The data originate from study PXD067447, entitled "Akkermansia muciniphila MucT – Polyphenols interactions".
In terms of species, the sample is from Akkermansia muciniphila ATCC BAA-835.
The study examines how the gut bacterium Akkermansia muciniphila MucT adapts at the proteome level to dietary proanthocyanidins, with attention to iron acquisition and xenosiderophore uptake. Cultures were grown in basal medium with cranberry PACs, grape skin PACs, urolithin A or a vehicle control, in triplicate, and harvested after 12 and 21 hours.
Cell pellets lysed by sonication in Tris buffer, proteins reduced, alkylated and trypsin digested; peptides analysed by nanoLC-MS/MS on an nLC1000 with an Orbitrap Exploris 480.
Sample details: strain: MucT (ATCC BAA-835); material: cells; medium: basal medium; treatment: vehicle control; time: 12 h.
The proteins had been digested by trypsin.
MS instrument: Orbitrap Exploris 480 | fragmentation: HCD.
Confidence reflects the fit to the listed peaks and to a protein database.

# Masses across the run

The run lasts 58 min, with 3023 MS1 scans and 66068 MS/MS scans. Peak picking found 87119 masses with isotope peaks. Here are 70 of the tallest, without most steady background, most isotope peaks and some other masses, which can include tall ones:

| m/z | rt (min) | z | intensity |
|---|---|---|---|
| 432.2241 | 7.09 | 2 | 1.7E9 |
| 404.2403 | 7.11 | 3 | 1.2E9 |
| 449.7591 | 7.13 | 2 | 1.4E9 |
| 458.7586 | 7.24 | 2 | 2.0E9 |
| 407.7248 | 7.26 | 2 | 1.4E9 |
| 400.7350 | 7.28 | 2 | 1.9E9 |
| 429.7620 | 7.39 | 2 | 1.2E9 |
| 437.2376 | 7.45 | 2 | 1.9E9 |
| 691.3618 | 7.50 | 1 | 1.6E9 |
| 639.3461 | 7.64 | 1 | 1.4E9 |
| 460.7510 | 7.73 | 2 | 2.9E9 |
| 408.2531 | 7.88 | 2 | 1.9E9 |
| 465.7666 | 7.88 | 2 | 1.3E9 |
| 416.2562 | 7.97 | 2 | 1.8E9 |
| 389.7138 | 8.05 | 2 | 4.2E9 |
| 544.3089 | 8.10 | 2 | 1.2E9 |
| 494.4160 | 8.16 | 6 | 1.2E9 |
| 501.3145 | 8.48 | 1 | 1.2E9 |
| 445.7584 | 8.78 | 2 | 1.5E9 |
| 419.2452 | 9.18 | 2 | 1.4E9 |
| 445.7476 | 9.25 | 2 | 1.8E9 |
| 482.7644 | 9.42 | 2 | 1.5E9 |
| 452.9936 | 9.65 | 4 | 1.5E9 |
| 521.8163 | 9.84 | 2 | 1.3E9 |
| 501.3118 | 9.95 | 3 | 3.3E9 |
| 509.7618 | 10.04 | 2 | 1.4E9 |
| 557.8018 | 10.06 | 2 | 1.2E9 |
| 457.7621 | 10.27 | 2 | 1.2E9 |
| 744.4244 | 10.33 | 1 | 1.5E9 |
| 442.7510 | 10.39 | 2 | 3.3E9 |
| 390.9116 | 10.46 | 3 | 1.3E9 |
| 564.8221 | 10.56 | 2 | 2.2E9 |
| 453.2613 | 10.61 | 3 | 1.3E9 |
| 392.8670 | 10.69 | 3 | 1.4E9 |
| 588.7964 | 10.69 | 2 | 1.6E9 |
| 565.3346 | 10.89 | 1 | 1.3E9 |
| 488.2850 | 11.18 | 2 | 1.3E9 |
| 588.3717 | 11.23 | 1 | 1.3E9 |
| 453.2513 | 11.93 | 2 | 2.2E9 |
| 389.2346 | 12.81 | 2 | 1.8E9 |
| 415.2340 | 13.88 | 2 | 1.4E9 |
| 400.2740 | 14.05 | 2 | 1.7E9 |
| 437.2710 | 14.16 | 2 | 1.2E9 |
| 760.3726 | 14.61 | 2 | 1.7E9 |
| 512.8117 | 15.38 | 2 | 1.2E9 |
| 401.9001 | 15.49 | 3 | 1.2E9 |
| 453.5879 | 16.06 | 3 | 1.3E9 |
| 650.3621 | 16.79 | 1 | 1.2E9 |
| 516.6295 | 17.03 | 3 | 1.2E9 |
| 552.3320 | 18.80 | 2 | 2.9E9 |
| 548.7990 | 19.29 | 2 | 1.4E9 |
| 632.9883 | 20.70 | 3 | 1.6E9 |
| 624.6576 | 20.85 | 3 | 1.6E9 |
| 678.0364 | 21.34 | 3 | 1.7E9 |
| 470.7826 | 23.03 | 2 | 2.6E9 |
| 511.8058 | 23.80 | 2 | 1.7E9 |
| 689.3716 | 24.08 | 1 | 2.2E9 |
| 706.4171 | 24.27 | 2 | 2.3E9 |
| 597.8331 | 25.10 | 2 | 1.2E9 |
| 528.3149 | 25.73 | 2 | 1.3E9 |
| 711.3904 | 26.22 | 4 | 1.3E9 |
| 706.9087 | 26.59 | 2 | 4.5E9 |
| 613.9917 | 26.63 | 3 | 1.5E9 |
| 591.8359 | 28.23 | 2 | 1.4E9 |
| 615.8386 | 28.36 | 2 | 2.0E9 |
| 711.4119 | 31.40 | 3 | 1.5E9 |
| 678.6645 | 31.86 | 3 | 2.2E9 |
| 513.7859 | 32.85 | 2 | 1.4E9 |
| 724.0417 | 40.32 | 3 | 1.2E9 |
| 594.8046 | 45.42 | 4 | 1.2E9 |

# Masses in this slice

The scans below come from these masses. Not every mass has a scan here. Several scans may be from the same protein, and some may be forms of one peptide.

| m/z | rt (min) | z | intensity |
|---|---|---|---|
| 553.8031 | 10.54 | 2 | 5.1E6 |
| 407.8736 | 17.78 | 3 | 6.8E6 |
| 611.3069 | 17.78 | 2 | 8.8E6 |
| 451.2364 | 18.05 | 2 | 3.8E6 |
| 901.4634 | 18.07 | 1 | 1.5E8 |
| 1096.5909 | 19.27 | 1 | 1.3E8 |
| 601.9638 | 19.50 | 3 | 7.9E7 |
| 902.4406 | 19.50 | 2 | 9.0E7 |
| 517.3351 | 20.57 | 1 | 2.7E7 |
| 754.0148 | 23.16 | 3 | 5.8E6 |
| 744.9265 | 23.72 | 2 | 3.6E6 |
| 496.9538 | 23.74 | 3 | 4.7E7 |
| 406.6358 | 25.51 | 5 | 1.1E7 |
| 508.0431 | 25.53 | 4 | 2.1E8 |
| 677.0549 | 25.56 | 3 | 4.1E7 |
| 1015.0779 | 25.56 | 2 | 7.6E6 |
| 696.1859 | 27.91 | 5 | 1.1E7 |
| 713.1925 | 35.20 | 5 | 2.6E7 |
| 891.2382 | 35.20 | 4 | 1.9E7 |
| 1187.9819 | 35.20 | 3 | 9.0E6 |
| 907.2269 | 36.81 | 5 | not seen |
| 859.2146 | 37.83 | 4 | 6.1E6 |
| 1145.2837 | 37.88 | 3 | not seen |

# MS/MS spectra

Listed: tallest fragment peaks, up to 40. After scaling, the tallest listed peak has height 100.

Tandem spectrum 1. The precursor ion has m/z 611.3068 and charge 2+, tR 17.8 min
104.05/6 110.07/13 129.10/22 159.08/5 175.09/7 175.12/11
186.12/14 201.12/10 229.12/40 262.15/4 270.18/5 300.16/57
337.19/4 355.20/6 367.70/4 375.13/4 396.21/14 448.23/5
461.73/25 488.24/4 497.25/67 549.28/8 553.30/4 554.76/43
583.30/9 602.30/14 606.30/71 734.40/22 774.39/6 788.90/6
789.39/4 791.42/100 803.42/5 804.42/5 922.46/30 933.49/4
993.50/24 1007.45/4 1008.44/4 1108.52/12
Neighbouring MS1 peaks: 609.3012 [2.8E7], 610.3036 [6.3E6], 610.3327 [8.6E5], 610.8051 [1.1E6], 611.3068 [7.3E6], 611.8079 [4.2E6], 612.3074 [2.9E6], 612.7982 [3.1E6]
Matches:
1. LDAMGKGTWSR (prob. 99%)
Protein: Prepilin-type N-terminal cleavage/methylation domain-containing protein (Amuc_1523, B2ULF7)
Labelled peaks:
| m/z | ion |
|---|---|
| 175.12 | y1 |
| 262.15 | y2 |
| 448.23 | y3 |
| 549.28 | y4 |
| 606.30 | y5 |
| 734.40 | y6 |
| 367.70 | y6++ |
| 791.42 | y7 |
| 396.21 | y7++ |
| 922.46 | y8 |
| 461.73 | y8++ |
| 993.50 | y9 |
| 497.25 | y9++ |
| 1108.52 | y10 |
| 554.76 | y10++ |
| 229.12 | b2 |
| 300.16 | b3 |
| 774.39 | b8 |
| 201.12 | a2 |
| 602.30 | parent-H2O++ |
| 159.08 | int(GT) |
| 186.12 | int(GK) |
| 375.13 | int(DAMG) |
| 104.05 | imm M |

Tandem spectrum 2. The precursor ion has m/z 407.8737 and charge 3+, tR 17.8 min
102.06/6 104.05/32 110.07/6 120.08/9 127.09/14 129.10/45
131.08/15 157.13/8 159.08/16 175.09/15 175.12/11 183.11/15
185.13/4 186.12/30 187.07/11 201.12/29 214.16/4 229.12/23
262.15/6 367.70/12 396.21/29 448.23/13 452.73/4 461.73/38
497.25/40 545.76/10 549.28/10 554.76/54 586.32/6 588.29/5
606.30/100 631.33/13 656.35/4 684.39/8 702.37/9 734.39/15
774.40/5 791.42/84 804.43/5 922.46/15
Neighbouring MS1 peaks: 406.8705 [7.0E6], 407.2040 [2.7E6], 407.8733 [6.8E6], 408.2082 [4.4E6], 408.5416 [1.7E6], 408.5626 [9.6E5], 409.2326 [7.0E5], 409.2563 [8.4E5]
The same neutral mass as scan 1, in a different charge state and at about the same time. Recurring here: that scan's y6, y6++, y7, y7++, y8, y8++, y9++ and y10++.
Matches:
1. LDAMGKGTWSR (prob. 99%)
Protein: Prepilin-type N-terminal cleavage/methylation domain-containing protein (Amuc_1523, B2ULF7)
Labelled peaks:
| m/z | ion |
|---|---|
| 175.12 | y1 |
| 262.15 | y2 |
| 448.23 | y3 |
| 549.28 | y4 |
| 606.30 | y5 |
| 734.39 | y6 |
| 367.70 | y6++ |
| 791.42 | y7 |
| 396.21 | y7++ |
| 922.46 | y8 |
| 461.73 | y8++ |
| 497.25 | y9++ |
| 554.76 | y10++ |
| 229.12 | b2 |
| 588.29 | y5-H2O |
| 452.73 | y8-H2O++ |
| 545.76 | y10-H2O++ |
| 201.12 | a2 |
| 131.08 | int(GT-CO) |
| 159.08 | int(GT) |
| 186.12 | int(GK) |
| 187.07 | int(DA) |
| 104.05 | imm M |

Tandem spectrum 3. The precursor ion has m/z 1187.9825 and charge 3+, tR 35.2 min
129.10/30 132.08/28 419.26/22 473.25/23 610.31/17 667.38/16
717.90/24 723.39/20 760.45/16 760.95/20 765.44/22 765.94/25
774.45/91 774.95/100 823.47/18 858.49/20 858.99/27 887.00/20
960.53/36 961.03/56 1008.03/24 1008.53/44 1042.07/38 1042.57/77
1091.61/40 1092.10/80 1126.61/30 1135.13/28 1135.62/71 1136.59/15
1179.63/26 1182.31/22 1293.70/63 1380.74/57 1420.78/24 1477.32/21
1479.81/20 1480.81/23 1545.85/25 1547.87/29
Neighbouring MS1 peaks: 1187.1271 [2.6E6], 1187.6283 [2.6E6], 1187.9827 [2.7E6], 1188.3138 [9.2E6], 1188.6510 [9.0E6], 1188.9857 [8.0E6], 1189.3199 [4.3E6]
Matches:
1. TGKWHLVNRLQTLPAGFYVSPAYSTLLEGSKK (prob. 90%)
Protein: Prepilin-type N-terminal cleavage/methylation domain-containing protein (Amuc_1523, B2ULF7)
Labelled peaks:
| m/z | ion |
|---|---|
| 419.26 | y4 |
| 1293.70 | y12 |
| 1380.74 | y13 |
| 1479.81 | y14 |
| 1008.03 | y19++ |
| 473.25 | b4 |
| 610.31 | b5 |
| 723.39 | b6 |
| 667.38 | b11++ |
| 717.90 | b12++ |
| 1547.87 | b13 |
| 774.45 | b13++ |
| 858.49 | b15++ |
| 887.00 | b16++ |
| 960.53 | b17++ |
| 1042.07 | b18++ |
| 1135.13 | b20++ |
| 129.10 | y1-H2O |
| 1179.63 | y11-NH3 |
| 765.44 | b13-H2O++ |
| 1126.61 | b20-NH3++ |
| 1182.31 | parent-NH3+++ |
| 765.94 | b13-H2O++ iso1 |
| 774.95 | b13++ iso1 |
| 858.99 | b15++ iso1 |
| 961.03 | b17++ iso1 |
| 1008.53 | y19++ iso1 |
| 1042.57 | b18++ iso1 |
| 1135.62 | b20++ iso1 |
| 1480.81 | y14 iso1 |

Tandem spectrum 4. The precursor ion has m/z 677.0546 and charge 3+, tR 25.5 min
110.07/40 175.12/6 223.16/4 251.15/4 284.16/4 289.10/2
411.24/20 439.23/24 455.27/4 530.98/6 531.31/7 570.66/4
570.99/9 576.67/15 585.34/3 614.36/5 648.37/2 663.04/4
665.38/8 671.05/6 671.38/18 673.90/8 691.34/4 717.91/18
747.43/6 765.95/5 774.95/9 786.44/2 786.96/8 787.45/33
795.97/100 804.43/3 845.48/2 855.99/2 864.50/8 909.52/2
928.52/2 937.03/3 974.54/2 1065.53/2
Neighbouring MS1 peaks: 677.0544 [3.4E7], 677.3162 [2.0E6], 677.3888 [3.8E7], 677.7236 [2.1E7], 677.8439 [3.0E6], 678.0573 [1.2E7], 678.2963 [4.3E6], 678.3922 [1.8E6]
Matches:
1. STLHPFPALRPPRELAAR (prob. 90%)
Protein: DUF1015 domain-containing protein (Amuc_0704, B2UQ06)
Labelled peaks:
| m/z | ion |
|---|---|
| 175.12 | y1 |
| 909.52 | y8 |
| 455.27 | y8++ |
| 673.90 | y12++ |
| 747.43 | y13++ |
| 795.97 | y14++ |
| 864.50 | y15++ |
| 576.67 | y15+++ |
| 614.36 | y16+++ |
| 439.23 | b4 |
| 665.38 | y12-NH3++ |
| 786.96 | y14-H2O++ |
| 787.45 | y14-NH3++ |
| 855.99 | y15-NH3++ |
| 284.16 | b3-H2O |
| 411.24 | a4 |
| 671.05 | parent-H2O+++ |
| 671.38 | parent-NH3+++ |
| 223.16 | int(LH-CO) |
| 251.15 | int(LH) |
| 110.07 | imm H |

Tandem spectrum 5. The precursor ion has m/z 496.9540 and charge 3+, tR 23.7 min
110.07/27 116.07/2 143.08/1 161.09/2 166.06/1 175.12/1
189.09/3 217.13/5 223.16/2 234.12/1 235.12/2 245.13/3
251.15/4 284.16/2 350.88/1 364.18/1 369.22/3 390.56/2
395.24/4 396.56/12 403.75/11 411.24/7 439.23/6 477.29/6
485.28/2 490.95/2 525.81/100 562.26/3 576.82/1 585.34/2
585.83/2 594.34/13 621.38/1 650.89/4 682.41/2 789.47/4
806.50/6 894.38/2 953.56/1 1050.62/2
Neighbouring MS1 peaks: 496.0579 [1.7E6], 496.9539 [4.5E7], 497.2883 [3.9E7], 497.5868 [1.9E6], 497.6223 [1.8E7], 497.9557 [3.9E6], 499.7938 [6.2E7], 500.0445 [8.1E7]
Against scan 4, the neutral mass is about 540.30 Da lighter. The peaks in common include that scan's b4 and y1. Shifted by that mass, divided by the ion's charge: that scan's y8 to 369.22 (y3 here), y12++ to 403.75 (y7++ here), y13++ to 477.29 (y8++ here), y14++ to 525.81 (y9++ here), y15++ to 594.34 (y10++ here).
Matches:
1. STLHPFPALRPPR (prob. 99%)
Protein: DUF1015 domain-containing protein (Amuc_0704, B2UQ06)
Labelled peaks:
| m/z | ion |
|---|---|
| 175.12 | y1 |
| 369.22 | y3 |
| 806.50 | y7 |
| 403.75 | y7++ |
| 953.56 | y8 |
| 477.29 | y8++ |
| 1050.62 | y9 |
| 525.81 | y9++ |
| 594.34 | y10++ |
| 396.56 | y10+++ |
| 650.89 | y11++ |
| 189.09 | b2 |
| 439.23 | b4 |
| 621.38 | y5-NH3 |
| 789.47 | y7-NH3 |
| 395.24 | y7-NH3++ |
| 585.83 | y10-NH3++ |
| 284.16 | b3-H2O |
| 161.09 | a2 |
| 411.24 | a4 |
| 490.95 | parent-H2O+++ |
| 217.13 | int(PF-CO) |
| 223.16 | int(LH-CO) |
| 235.12 | int(HP) |
| 245.13 | int(PF) |
| 251.15 | int(LH) |
| 682.41 | int(PFPALR) |
| 110.07 | imm H |

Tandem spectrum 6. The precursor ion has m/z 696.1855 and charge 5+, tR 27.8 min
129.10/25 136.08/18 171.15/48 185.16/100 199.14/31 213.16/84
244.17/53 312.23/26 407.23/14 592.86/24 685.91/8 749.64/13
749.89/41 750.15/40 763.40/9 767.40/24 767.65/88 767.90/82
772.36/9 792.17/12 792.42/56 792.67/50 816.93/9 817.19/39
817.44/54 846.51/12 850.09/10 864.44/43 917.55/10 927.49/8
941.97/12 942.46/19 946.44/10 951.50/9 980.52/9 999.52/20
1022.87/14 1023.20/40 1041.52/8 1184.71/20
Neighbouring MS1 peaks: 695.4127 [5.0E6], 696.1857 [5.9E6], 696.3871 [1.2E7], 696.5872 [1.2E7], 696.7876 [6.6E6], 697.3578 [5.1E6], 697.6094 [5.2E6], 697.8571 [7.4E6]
Matches:
1. LVVVAGSAGNGKEERPTPMVDGKPGLAGGIVIYPK (prob. 90%)
Protein: Prepilin-type N-terminal cleavage/methylation domain-containing protein (Amuc_1523, B2ULF7)
Labelled peaks:
| m/z | ion |
|---|---|
| 244.17 | y2 |
| 407.23 | y3 |
| 846.51 | y8 |
| 917.55 | y9 |
| 1184.71 | y12 |
| 592.86 | y12++ |
| 927.49 | y27+++ |
| 1022.87 | y31+++ |
| 213.16 | b2 |
| 312.23 | b3 |
| 129.10 | y1-H2O |
| 185.16 | a2 |
| 136.08 | imm Y |
| 1023.20 | y31+++ iso1 |

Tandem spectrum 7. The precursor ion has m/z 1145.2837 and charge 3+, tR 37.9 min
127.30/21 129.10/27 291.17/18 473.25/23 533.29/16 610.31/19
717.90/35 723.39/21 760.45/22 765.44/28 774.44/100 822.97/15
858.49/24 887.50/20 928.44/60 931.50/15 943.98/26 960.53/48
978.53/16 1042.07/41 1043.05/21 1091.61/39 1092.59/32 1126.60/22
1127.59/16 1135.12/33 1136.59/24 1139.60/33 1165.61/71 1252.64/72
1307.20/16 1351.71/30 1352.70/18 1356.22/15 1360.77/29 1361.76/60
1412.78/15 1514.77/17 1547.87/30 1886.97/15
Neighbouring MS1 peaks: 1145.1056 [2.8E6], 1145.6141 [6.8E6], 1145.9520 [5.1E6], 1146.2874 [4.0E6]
Relative to scan 3, this peptide measures about 128.10 Da lighter. The peaks in common include that scan's b6, b12++, b13, b13++, b15++, b17++, b18++ and b20++. Shifted by that mass, divided by the ion's charge: that scan's y4 to 291.17 (y3 here), y12 to 1165.61 (y11 here), y13 to 1252.64 (y12 here), y14 to 1351.71 (y13 here), y19++ to 943.98 (y18++ here).
Matches:
1. TGKWHLVNRLQTLPAGFYVSPAYSTLLEGSK (prob. 90%)
Protein: Prepilin-type N-terminal cleavage/methylation domain-containing protein (Amuc_1523, B2ULF7)
Labelled peaks:
| m/z | ion |
|---|---|
| 291.17 | y3 |
| 533.29 | y5 |
| 1165.61 | y11 |
| 1252.64 | y12 |
| 1351.71 | y13 |
| 1514.77 | y14 |
| 1886.97 | y18 |
| 943.98 | y18++ |
| 1356.22 | y25++ |
| 1412.78 | y26++ |
| 1092.59 | y29+++ |
| 473.25 | b4 |
| 610.31 | b5 |
| 723.39 | b6 |
| 717.90 | b12++ |
| 1547.87 | b13 |
| 774.44 | b13++ |
| 822.97 | b14++ |
| 858.49 | b15++ |
| 960.53 | b17++ |
| 1042.07 | b18++ |
| 1091.61 | b19++ |
| 1135.12 | b20++ |
| 129.10 | y1-H2O |
| 765.44 | b13-H2O++ |
| 1126.60 | b20-NH3++ |
| 1139.60 | parent-NH3+++ |

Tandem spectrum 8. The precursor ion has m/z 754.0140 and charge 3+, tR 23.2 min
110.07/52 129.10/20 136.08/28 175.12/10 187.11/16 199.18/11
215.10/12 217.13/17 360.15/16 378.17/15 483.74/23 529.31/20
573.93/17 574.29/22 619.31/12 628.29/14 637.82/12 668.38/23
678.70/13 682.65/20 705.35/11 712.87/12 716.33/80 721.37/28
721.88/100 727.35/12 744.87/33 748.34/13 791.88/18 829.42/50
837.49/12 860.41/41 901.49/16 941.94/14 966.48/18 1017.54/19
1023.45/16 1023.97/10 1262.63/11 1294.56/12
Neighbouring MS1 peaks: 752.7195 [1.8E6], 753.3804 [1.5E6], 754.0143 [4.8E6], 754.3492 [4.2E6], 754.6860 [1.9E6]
Matches:
1. DVYYHETDGTLHLGSENGPR (prob. 99%)
Protein: Ig protease IdeS domain-containing protein (Amuc_0646, B2UPK6)
Labelled peaks:
| m/z | ion |
|---|---|
| 175.12 | y1 |
| 716.33 | y7 |
| 829.42 | y8 |
| 966.48 | y9 |
| 483.74 | y9++ |
| 619.31 | y12++ |
| 727.35 | y14++ |
| 791.88 | y15++ |
| 860.41 | y16++ |
| 941.94 | y17++ |
| 628.29 | y17+++ |
| 682.65 | y18+++ |
| 215.10 | b2 |
| 378.17 | b3 |
| 1294.56 | b11 |
| 360.15 | b3-H2O |
| 187.11 | a2 |
| 748.34 | parent-NH3+++ |
| 110.07 | imm H |
| 136.08 | imm Y |

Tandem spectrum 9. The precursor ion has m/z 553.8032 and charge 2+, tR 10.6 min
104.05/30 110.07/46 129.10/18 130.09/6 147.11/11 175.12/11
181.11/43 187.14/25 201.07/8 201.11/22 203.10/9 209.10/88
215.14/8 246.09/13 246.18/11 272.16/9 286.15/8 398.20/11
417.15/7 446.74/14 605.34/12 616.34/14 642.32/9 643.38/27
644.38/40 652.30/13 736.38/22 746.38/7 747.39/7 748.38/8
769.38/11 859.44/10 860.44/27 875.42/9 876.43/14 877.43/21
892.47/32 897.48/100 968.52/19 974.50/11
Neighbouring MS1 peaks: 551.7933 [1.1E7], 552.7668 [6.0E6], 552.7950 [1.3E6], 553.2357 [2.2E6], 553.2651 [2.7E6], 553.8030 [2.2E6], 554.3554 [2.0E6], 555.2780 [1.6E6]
Matches:
1. TLGVMSKNTR (prob. 99%)
Protein: Prepilin-type N-terminal cleavage/methylation domain-containing protein (Amuc_1523, B2ULF7)
Labelled peaks:
| m/z | ion |
|---|---|
| 175.12 | y1 |
| 605.34 | y5 |
| 736.38 | y6 |
| 892.47 | y8 |
| 446.74 | y8++ |
| 215.14 | b2 |
| 272.16 | b3 |
| 187.14 | a2 |
| 104.05 | imm M |

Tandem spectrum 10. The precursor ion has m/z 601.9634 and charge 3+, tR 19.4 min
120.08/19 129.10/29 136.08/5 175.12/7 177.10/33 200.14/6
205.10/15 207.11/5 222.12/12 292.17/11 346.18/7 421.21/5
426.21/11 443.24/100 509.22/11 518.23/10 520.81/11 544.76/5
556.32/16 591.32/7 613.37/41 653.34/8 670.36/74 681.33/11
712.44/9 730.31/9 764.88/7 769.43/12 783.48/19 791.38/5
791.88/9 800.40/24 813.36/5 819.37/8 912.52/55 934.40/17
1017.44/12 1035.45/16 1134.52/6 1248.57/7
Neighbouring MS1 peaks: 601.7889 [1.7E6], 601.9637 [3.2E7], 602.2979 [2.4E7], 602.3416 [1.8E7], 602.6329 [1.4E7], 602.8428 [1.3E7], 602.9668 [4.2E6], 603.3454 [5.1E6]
Matches:
1. GFASRDGQDTVNLPGNR (prob. 99%)
Protein: Prepilin-type N-terminal cleavage/methylation domain-containing protein (Amuc_1523, B2ULF7)
Labelled peaks:
| m/z | ion |
|---|---|
| 175.12 | y1 |
| 346.18 | y3 |
| 443.24 | y4 |
| 222.12 | y4++ |
| 556.32 | y5 |
| 670.36 | y6 |
| 769.43 | y7 |
| 764.88 | y14++ |
| 800.40 | y15++ |
| 205.10 | b2 |
| 819.37 | b8 |
| 934.40 | b9 |
| 1035.45 | b10 |
| 518.23 | b10++ |
| 1134.52 | b11 |
| 1248.57 | b12 |
| 681.33 | b13++ |
| 426.21 | y4-NH3 |
| 653.34 | y6-NH3 |
| 791.88 | y15-NH3++ |
| 1017.44 | b10-H2O |
| 509.22 | b10-H2O++ |
| 177.10 | a2 |
| 791.38 | a8 |
| 120.08 | imm F |
Probably mixed in: YKEAVPVLER, charge 2, m/z 602.34; its peaks: b2 292.17, b3 421.21, b5 591.32, y5 613.37, y6 712.44, y7 783.48, y8 912.52

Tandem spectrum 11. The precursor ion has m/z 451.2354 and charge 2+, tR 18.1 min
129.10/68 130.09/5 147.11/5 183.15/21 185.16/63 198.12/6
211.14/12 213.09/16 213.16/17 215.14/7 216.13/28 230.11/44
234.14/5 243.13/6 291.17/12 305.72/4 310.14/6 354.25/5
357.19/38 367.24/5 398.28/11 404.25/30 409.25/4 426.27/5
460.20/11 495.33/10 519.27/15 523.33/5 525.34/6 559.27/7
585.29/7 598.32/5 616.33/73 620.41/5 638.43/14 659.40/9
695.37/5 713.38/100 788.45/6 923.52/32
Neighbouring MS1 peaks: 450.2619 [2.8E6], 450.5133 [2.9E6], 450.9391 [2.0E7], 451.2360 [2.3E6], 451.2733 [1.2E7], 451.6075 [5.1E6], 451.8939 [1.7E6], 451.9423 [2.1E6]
Matches:
1. TTEQVIPN (prob. 90%)
Protein: Prepilin-type N-terminal cleavage/methylation domain-containing protein (Amuc_1523, B2ULF7)
Labelled peaks:
| m/z | ion |
|---|---|
| 230.11 | y2 |
| 460.20 | b4 |
| 559.27 | b5 |
| 213.09 | y2-NH3 |
Probably mixed in: LVSKPLPPDLGSK, charge 3, m/z 450.94; its peaks: y1 147.11, b2 213.16, y2 234.14, y3 291.17, y4 404.25, b5 525.34, y6 616.33, b6 638.43, y7 713.38, y9 923.52

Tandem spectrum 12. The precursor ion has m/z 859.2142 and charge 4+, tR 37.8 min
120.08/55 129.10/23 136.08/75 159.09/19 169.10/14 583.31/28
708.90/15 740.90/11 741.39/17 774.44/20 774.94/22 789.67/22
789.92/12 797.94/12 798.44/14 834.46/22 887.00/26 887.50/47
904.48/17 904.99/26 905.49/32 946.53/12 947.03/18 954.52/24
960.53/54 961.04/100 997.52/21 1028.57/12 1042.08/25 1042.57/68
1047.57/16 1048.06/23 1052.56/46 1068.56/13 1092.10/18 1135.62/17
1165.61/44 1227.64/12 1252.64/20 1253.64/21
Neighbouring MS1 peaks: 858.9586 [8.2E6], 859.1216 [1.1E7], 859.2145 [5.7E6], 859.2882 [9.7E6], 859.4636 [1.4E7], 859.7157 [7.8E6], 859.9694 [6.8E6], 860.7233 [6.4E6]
The same neutral mass as scan 7, in a different charge state and at about the same time. Shared peaks include scan 7's b13++, b17++, y11 and y12.
Matches:
1. TGKWHLVNRLQTLPAGFYVSPAYSTLLEGSK (prob. 90%)
Protein: Prepilin-type N-terminal cleavage/methylation domain-containing protein (Amuc_1523, B2ULF7)
Labelled peaks:
| m/z | ion |
|---|---|
| 834.46 | y8 |
| 997.52 | y9 |
| 1068.56 | y10 |
| 1165.61 | y11 |
| 583.31 | y11++ |
| 1252.64 | y12 |
| 904.48 | y25+++ |
| 774.44 | b13++ |
| 887.00 | b16++ |
| 960.53 | b17++ |
| 129.10 | y1-H2O |
| 708.90 | b12-H2O++ |
| 169.10 | int(PA) |
| 120.08 | imm F |
| 136.08 | imm Y |
| 159.09 | imm W |
| 774.94 | b13++ iso1 |
| 887.50 | b16++ iso1 |
| 961.04 | b17++ iso1 |
| 1253.64 | y12 iso1 |

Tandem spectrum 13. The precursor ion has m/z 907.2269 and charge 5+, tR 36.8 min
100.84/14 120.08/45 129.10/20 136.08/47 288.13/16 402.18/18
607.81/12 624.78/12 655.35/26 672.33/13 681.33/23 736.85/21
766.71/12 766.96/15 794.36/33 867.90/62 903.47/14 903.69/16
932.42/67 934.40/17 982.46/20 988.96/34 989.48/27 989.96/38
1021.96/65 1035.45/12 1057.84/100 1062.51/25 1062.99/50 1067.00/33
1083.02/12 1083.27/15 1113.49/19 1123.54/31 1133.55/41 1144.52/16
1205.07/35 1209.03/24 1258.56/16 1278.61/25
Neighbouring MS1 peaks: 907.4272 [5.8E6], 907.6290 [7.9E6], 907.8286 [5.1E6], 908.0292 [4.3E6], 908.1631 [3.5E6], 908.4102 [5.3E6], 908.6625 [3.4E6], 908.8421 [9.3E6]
Compared with scan 10, the neutral mass is about 2728.23 Da heavier. The peaks in common include that scan's b9, b10 and b13++.
Matches:
1. GFASRDGQDTVNLPGNRMTDIYFIEFDEEGRMSQPNAPTR (prob. 90%)
Protein: Prepilin-type N-terminal cleavage/methylation domain-containing protein (Amuc_1523, B2ULF7)
Labelled peaks:
| m/z | ion |
|---|---|
| 655.35 | y6 |
| 607.81 | y11++ |
| 672.33 | y12++ |
| 736.85 | y13++ |
| 794.36 | y14++ |
| 867.90 | y15++ |
| 932.42 | y16++ |
| 988.96 | y17++ |
| 1062.51 | y18++ |
| 1057.84 | y27+++ |
| 1133.55 | y29+++ |
| 934.40 | b9 |
| 1035.45 | b10 |
| 624.78 | b12++ |
| 681.33 | b13++ |
| 1067.00 | b20++ |
| 1123.54 | b21++ |
| 1205.07 | b22++ |
| 1278.61 | b23++ |
| 982.46 | b26+++ |
| 120.08 | imm F |
| 136.08 | imm Y |

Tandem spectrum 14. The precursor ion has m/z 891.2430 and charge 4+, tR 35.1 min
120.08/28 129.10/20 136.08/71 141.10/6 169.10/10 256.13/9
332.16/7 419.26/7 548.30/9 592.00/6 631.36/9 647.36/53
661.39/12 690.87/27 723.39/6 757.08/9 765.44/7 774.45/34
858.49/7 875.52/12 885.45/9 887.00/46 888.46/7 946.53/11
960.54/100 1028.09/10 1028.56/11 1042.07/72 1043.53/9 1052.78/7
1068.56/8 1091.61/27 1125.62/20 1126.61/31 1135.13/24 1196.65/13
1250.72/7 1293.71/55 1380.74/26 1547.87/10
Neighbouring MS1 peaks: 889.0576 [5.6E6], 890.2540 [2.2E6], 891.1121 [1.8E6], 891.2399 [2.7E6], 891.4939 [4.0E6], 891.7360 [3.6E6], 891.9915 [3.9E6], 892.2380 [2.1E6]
Same neutral mass as scan 3, at another charge and at about the same time. The peaks in common include scan 3's b15++, b16++, b17++, b18++, b20++, y4, y12 and y13.
Matches:
1. TGKWHLVNRLQTLPAGFYVSPAYSTLLEGSKK (prob. 90%)
Protein: Prepilin-type N-terminal cleavage/methylation domain-containing protein (Amuc_1523, B2ULF7)
Labelled peaks:
| m/z | ion |
|---|---|
| 419.26 | y4 |
| 548.30 | y5 |
| 661.39 | y6 |
| 875.52 | y8 |
| 1125.62 | y10 |
| 1196.65 | y11 |
| 1293.71 | y12 |
| 647.36 | y12++ |
| 1380.74 | y13 |
| 690.87 | y13++ |
| 723.39 | b6 |
| 1547.87 | b13 |
| 774.45 | b13++ |
| 858.49 | b15++ |
| 887.00 | b16++ |
| 960.54 | b17++ |
| 1042.07 | b18++ |
| 1091.61 | b19++ |
| 1135.13 | b20++ |
| 757.08 | b20+++ |
| 129.10 | y1-H2O |
| 765.44 | b13-H2O++ |
| 1126.61 | b20-NH3++ |
| 141.10 | int(PA-CO) |
| 169.10 | int(PA) |
| 256.13 | int(SPA) |
| 332.16 | int(PAY) |
| 120.08 | imm F |
| 136.08 | imm Y |

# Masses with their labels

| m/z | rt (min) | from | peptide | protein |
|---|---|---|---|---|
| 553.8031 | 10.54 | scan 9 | TLGVMSKNTR | Prepilin-type N-terminal cleavage/methylation domain-containing protein (B2ULF7) |
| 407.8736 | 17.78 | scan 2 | LDAMGKGTWSR | Prepilin-type N-terminal cleavage/methylation domain-containing protein (B2ULF7) |
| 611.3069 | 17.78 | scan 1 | LDAMGKGTWSR | Prepilin-type N-terminal cleavage/methylation domain-containing protein (B2ULF7) |
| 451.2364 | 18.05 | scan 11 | TTEQVIPN | Prepilin-type N-terminal cleavage/methylation domain-containing protein (B2ULF7) |
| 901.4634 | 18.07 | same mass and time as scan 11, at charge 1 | TTEQVIPN | Prepilin-type N-terminal cleavage/methylation domain-containing protein (B2ULF7) |
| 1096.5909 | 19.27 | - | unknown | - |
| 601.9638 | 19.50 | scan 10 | GFASRDGQDTVNLPGNR | Prepilin-type N-terminal cleavage/methylation domain-containing protein (B2ULF7) |
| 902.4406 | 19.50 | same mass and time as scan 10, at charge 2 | GFASRDGQDTVNLPGNR | Prepilin-type N-terminal cleavage/methylation domain-containing protein (B2ULF7) |
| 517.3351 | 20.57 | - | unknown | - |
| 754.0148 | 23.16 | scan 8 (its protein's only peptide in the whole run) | DVYYHETDGTLHLGSENGPR | Ig protease IdeS domain-containing protein (B2UPK6) (rests on one peptide) |
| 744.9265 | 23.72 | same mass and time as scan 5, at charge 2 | STLHPFPALRPPR | DUF1015 domain-containing protein (B2UQ06) |
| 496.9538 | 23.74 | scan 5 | STLHPFPALRPPR | DUF1015 domain-containing protein (B2UQ06) |
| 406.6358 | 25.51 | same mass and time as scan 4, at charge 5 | STLHPFPALRPPRELAAR | DUF1015 domain-containing protein (B2UQ06) |
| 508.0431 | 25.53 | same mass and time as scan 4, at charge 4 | STLHPFPALRPPRELAAR | DUF1015 domain-containing protein (B2UQ06) |
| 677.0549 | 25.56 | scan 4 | STLHPFPALRPPRELAAR | DUF1015 domain-containing protein (B2UQ06) |
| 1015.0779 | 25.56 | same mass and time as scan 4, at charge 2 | STLHPFPALRPPRELAAR | DUF1015 domain-containing protein (B2UQ06) |
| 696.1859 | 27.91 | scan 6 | LVVVAGSAGNGKEERPTPMVDGKPGLAGGIVIYPK | Prepilin-type N-terminal cleavage/methylation domain-containing protein (B2ULF7) |
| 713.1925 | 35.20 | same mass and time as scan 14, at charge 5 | TGKWHLVNRLQTLPAGFYVSPAYSTLLEGSKK | Prepilin-type N-terminal cleavage/methylation domain-containing protein (B2ULF7) |
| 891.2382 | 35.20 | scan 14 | TGKWHLVNRLQTLPAGFYVSPAYSTLLEGSKK | Prepilin-type N-terminal cleavage/methylation domain-containing protein (B2ULF7) |
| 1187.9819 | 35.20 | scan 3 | TGKWHLVNRLQTLPAGFYVSPAYSTLLEGSKK | Prepilin-type N-terminal cleavage/methylation domain-containing protein (B2ULF7) |
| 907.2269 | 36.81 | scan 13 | GFASRDGQDTVNLPGNRMTDIYFIEFDEEGRMSQPNAPTR | Prepilin-type N-terminal cleavage/methylation domain-containing protein (B2ULF7) |
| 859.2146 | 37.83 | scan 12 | TGKWHLVNRLQTLPAGFYVSPAYSTLLEGSK | Prepilin-type N-terminal cleavage/methylation domain-containing protein (B2ULF7) |
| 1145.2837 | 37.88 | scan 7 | TGKWHLVNRLQTLPAGFYVSPAYSTLLEGSK | Prepilin-type N-terminal cleavage/methylation domain-containing protein (B2ULF7) |

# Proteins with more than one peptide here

- Scans 1, 2, 3, 6, 7, 9, 10, 11, 12, 13 and 14: 8 peptides of Prepilin-type N-terminal cleavage/methylation domain-containing protein (Amuc_1523, B2ULF7). These scans cover residues 82-92, 108-149, 159-233 and 241-248 of its 248 residues.
- Scans 4 and 5: 2 peptides of DUF1015 domain-containing protein (Amuc_0704, B2UQ06). These scans cover residues 2-19 of its 417 residues.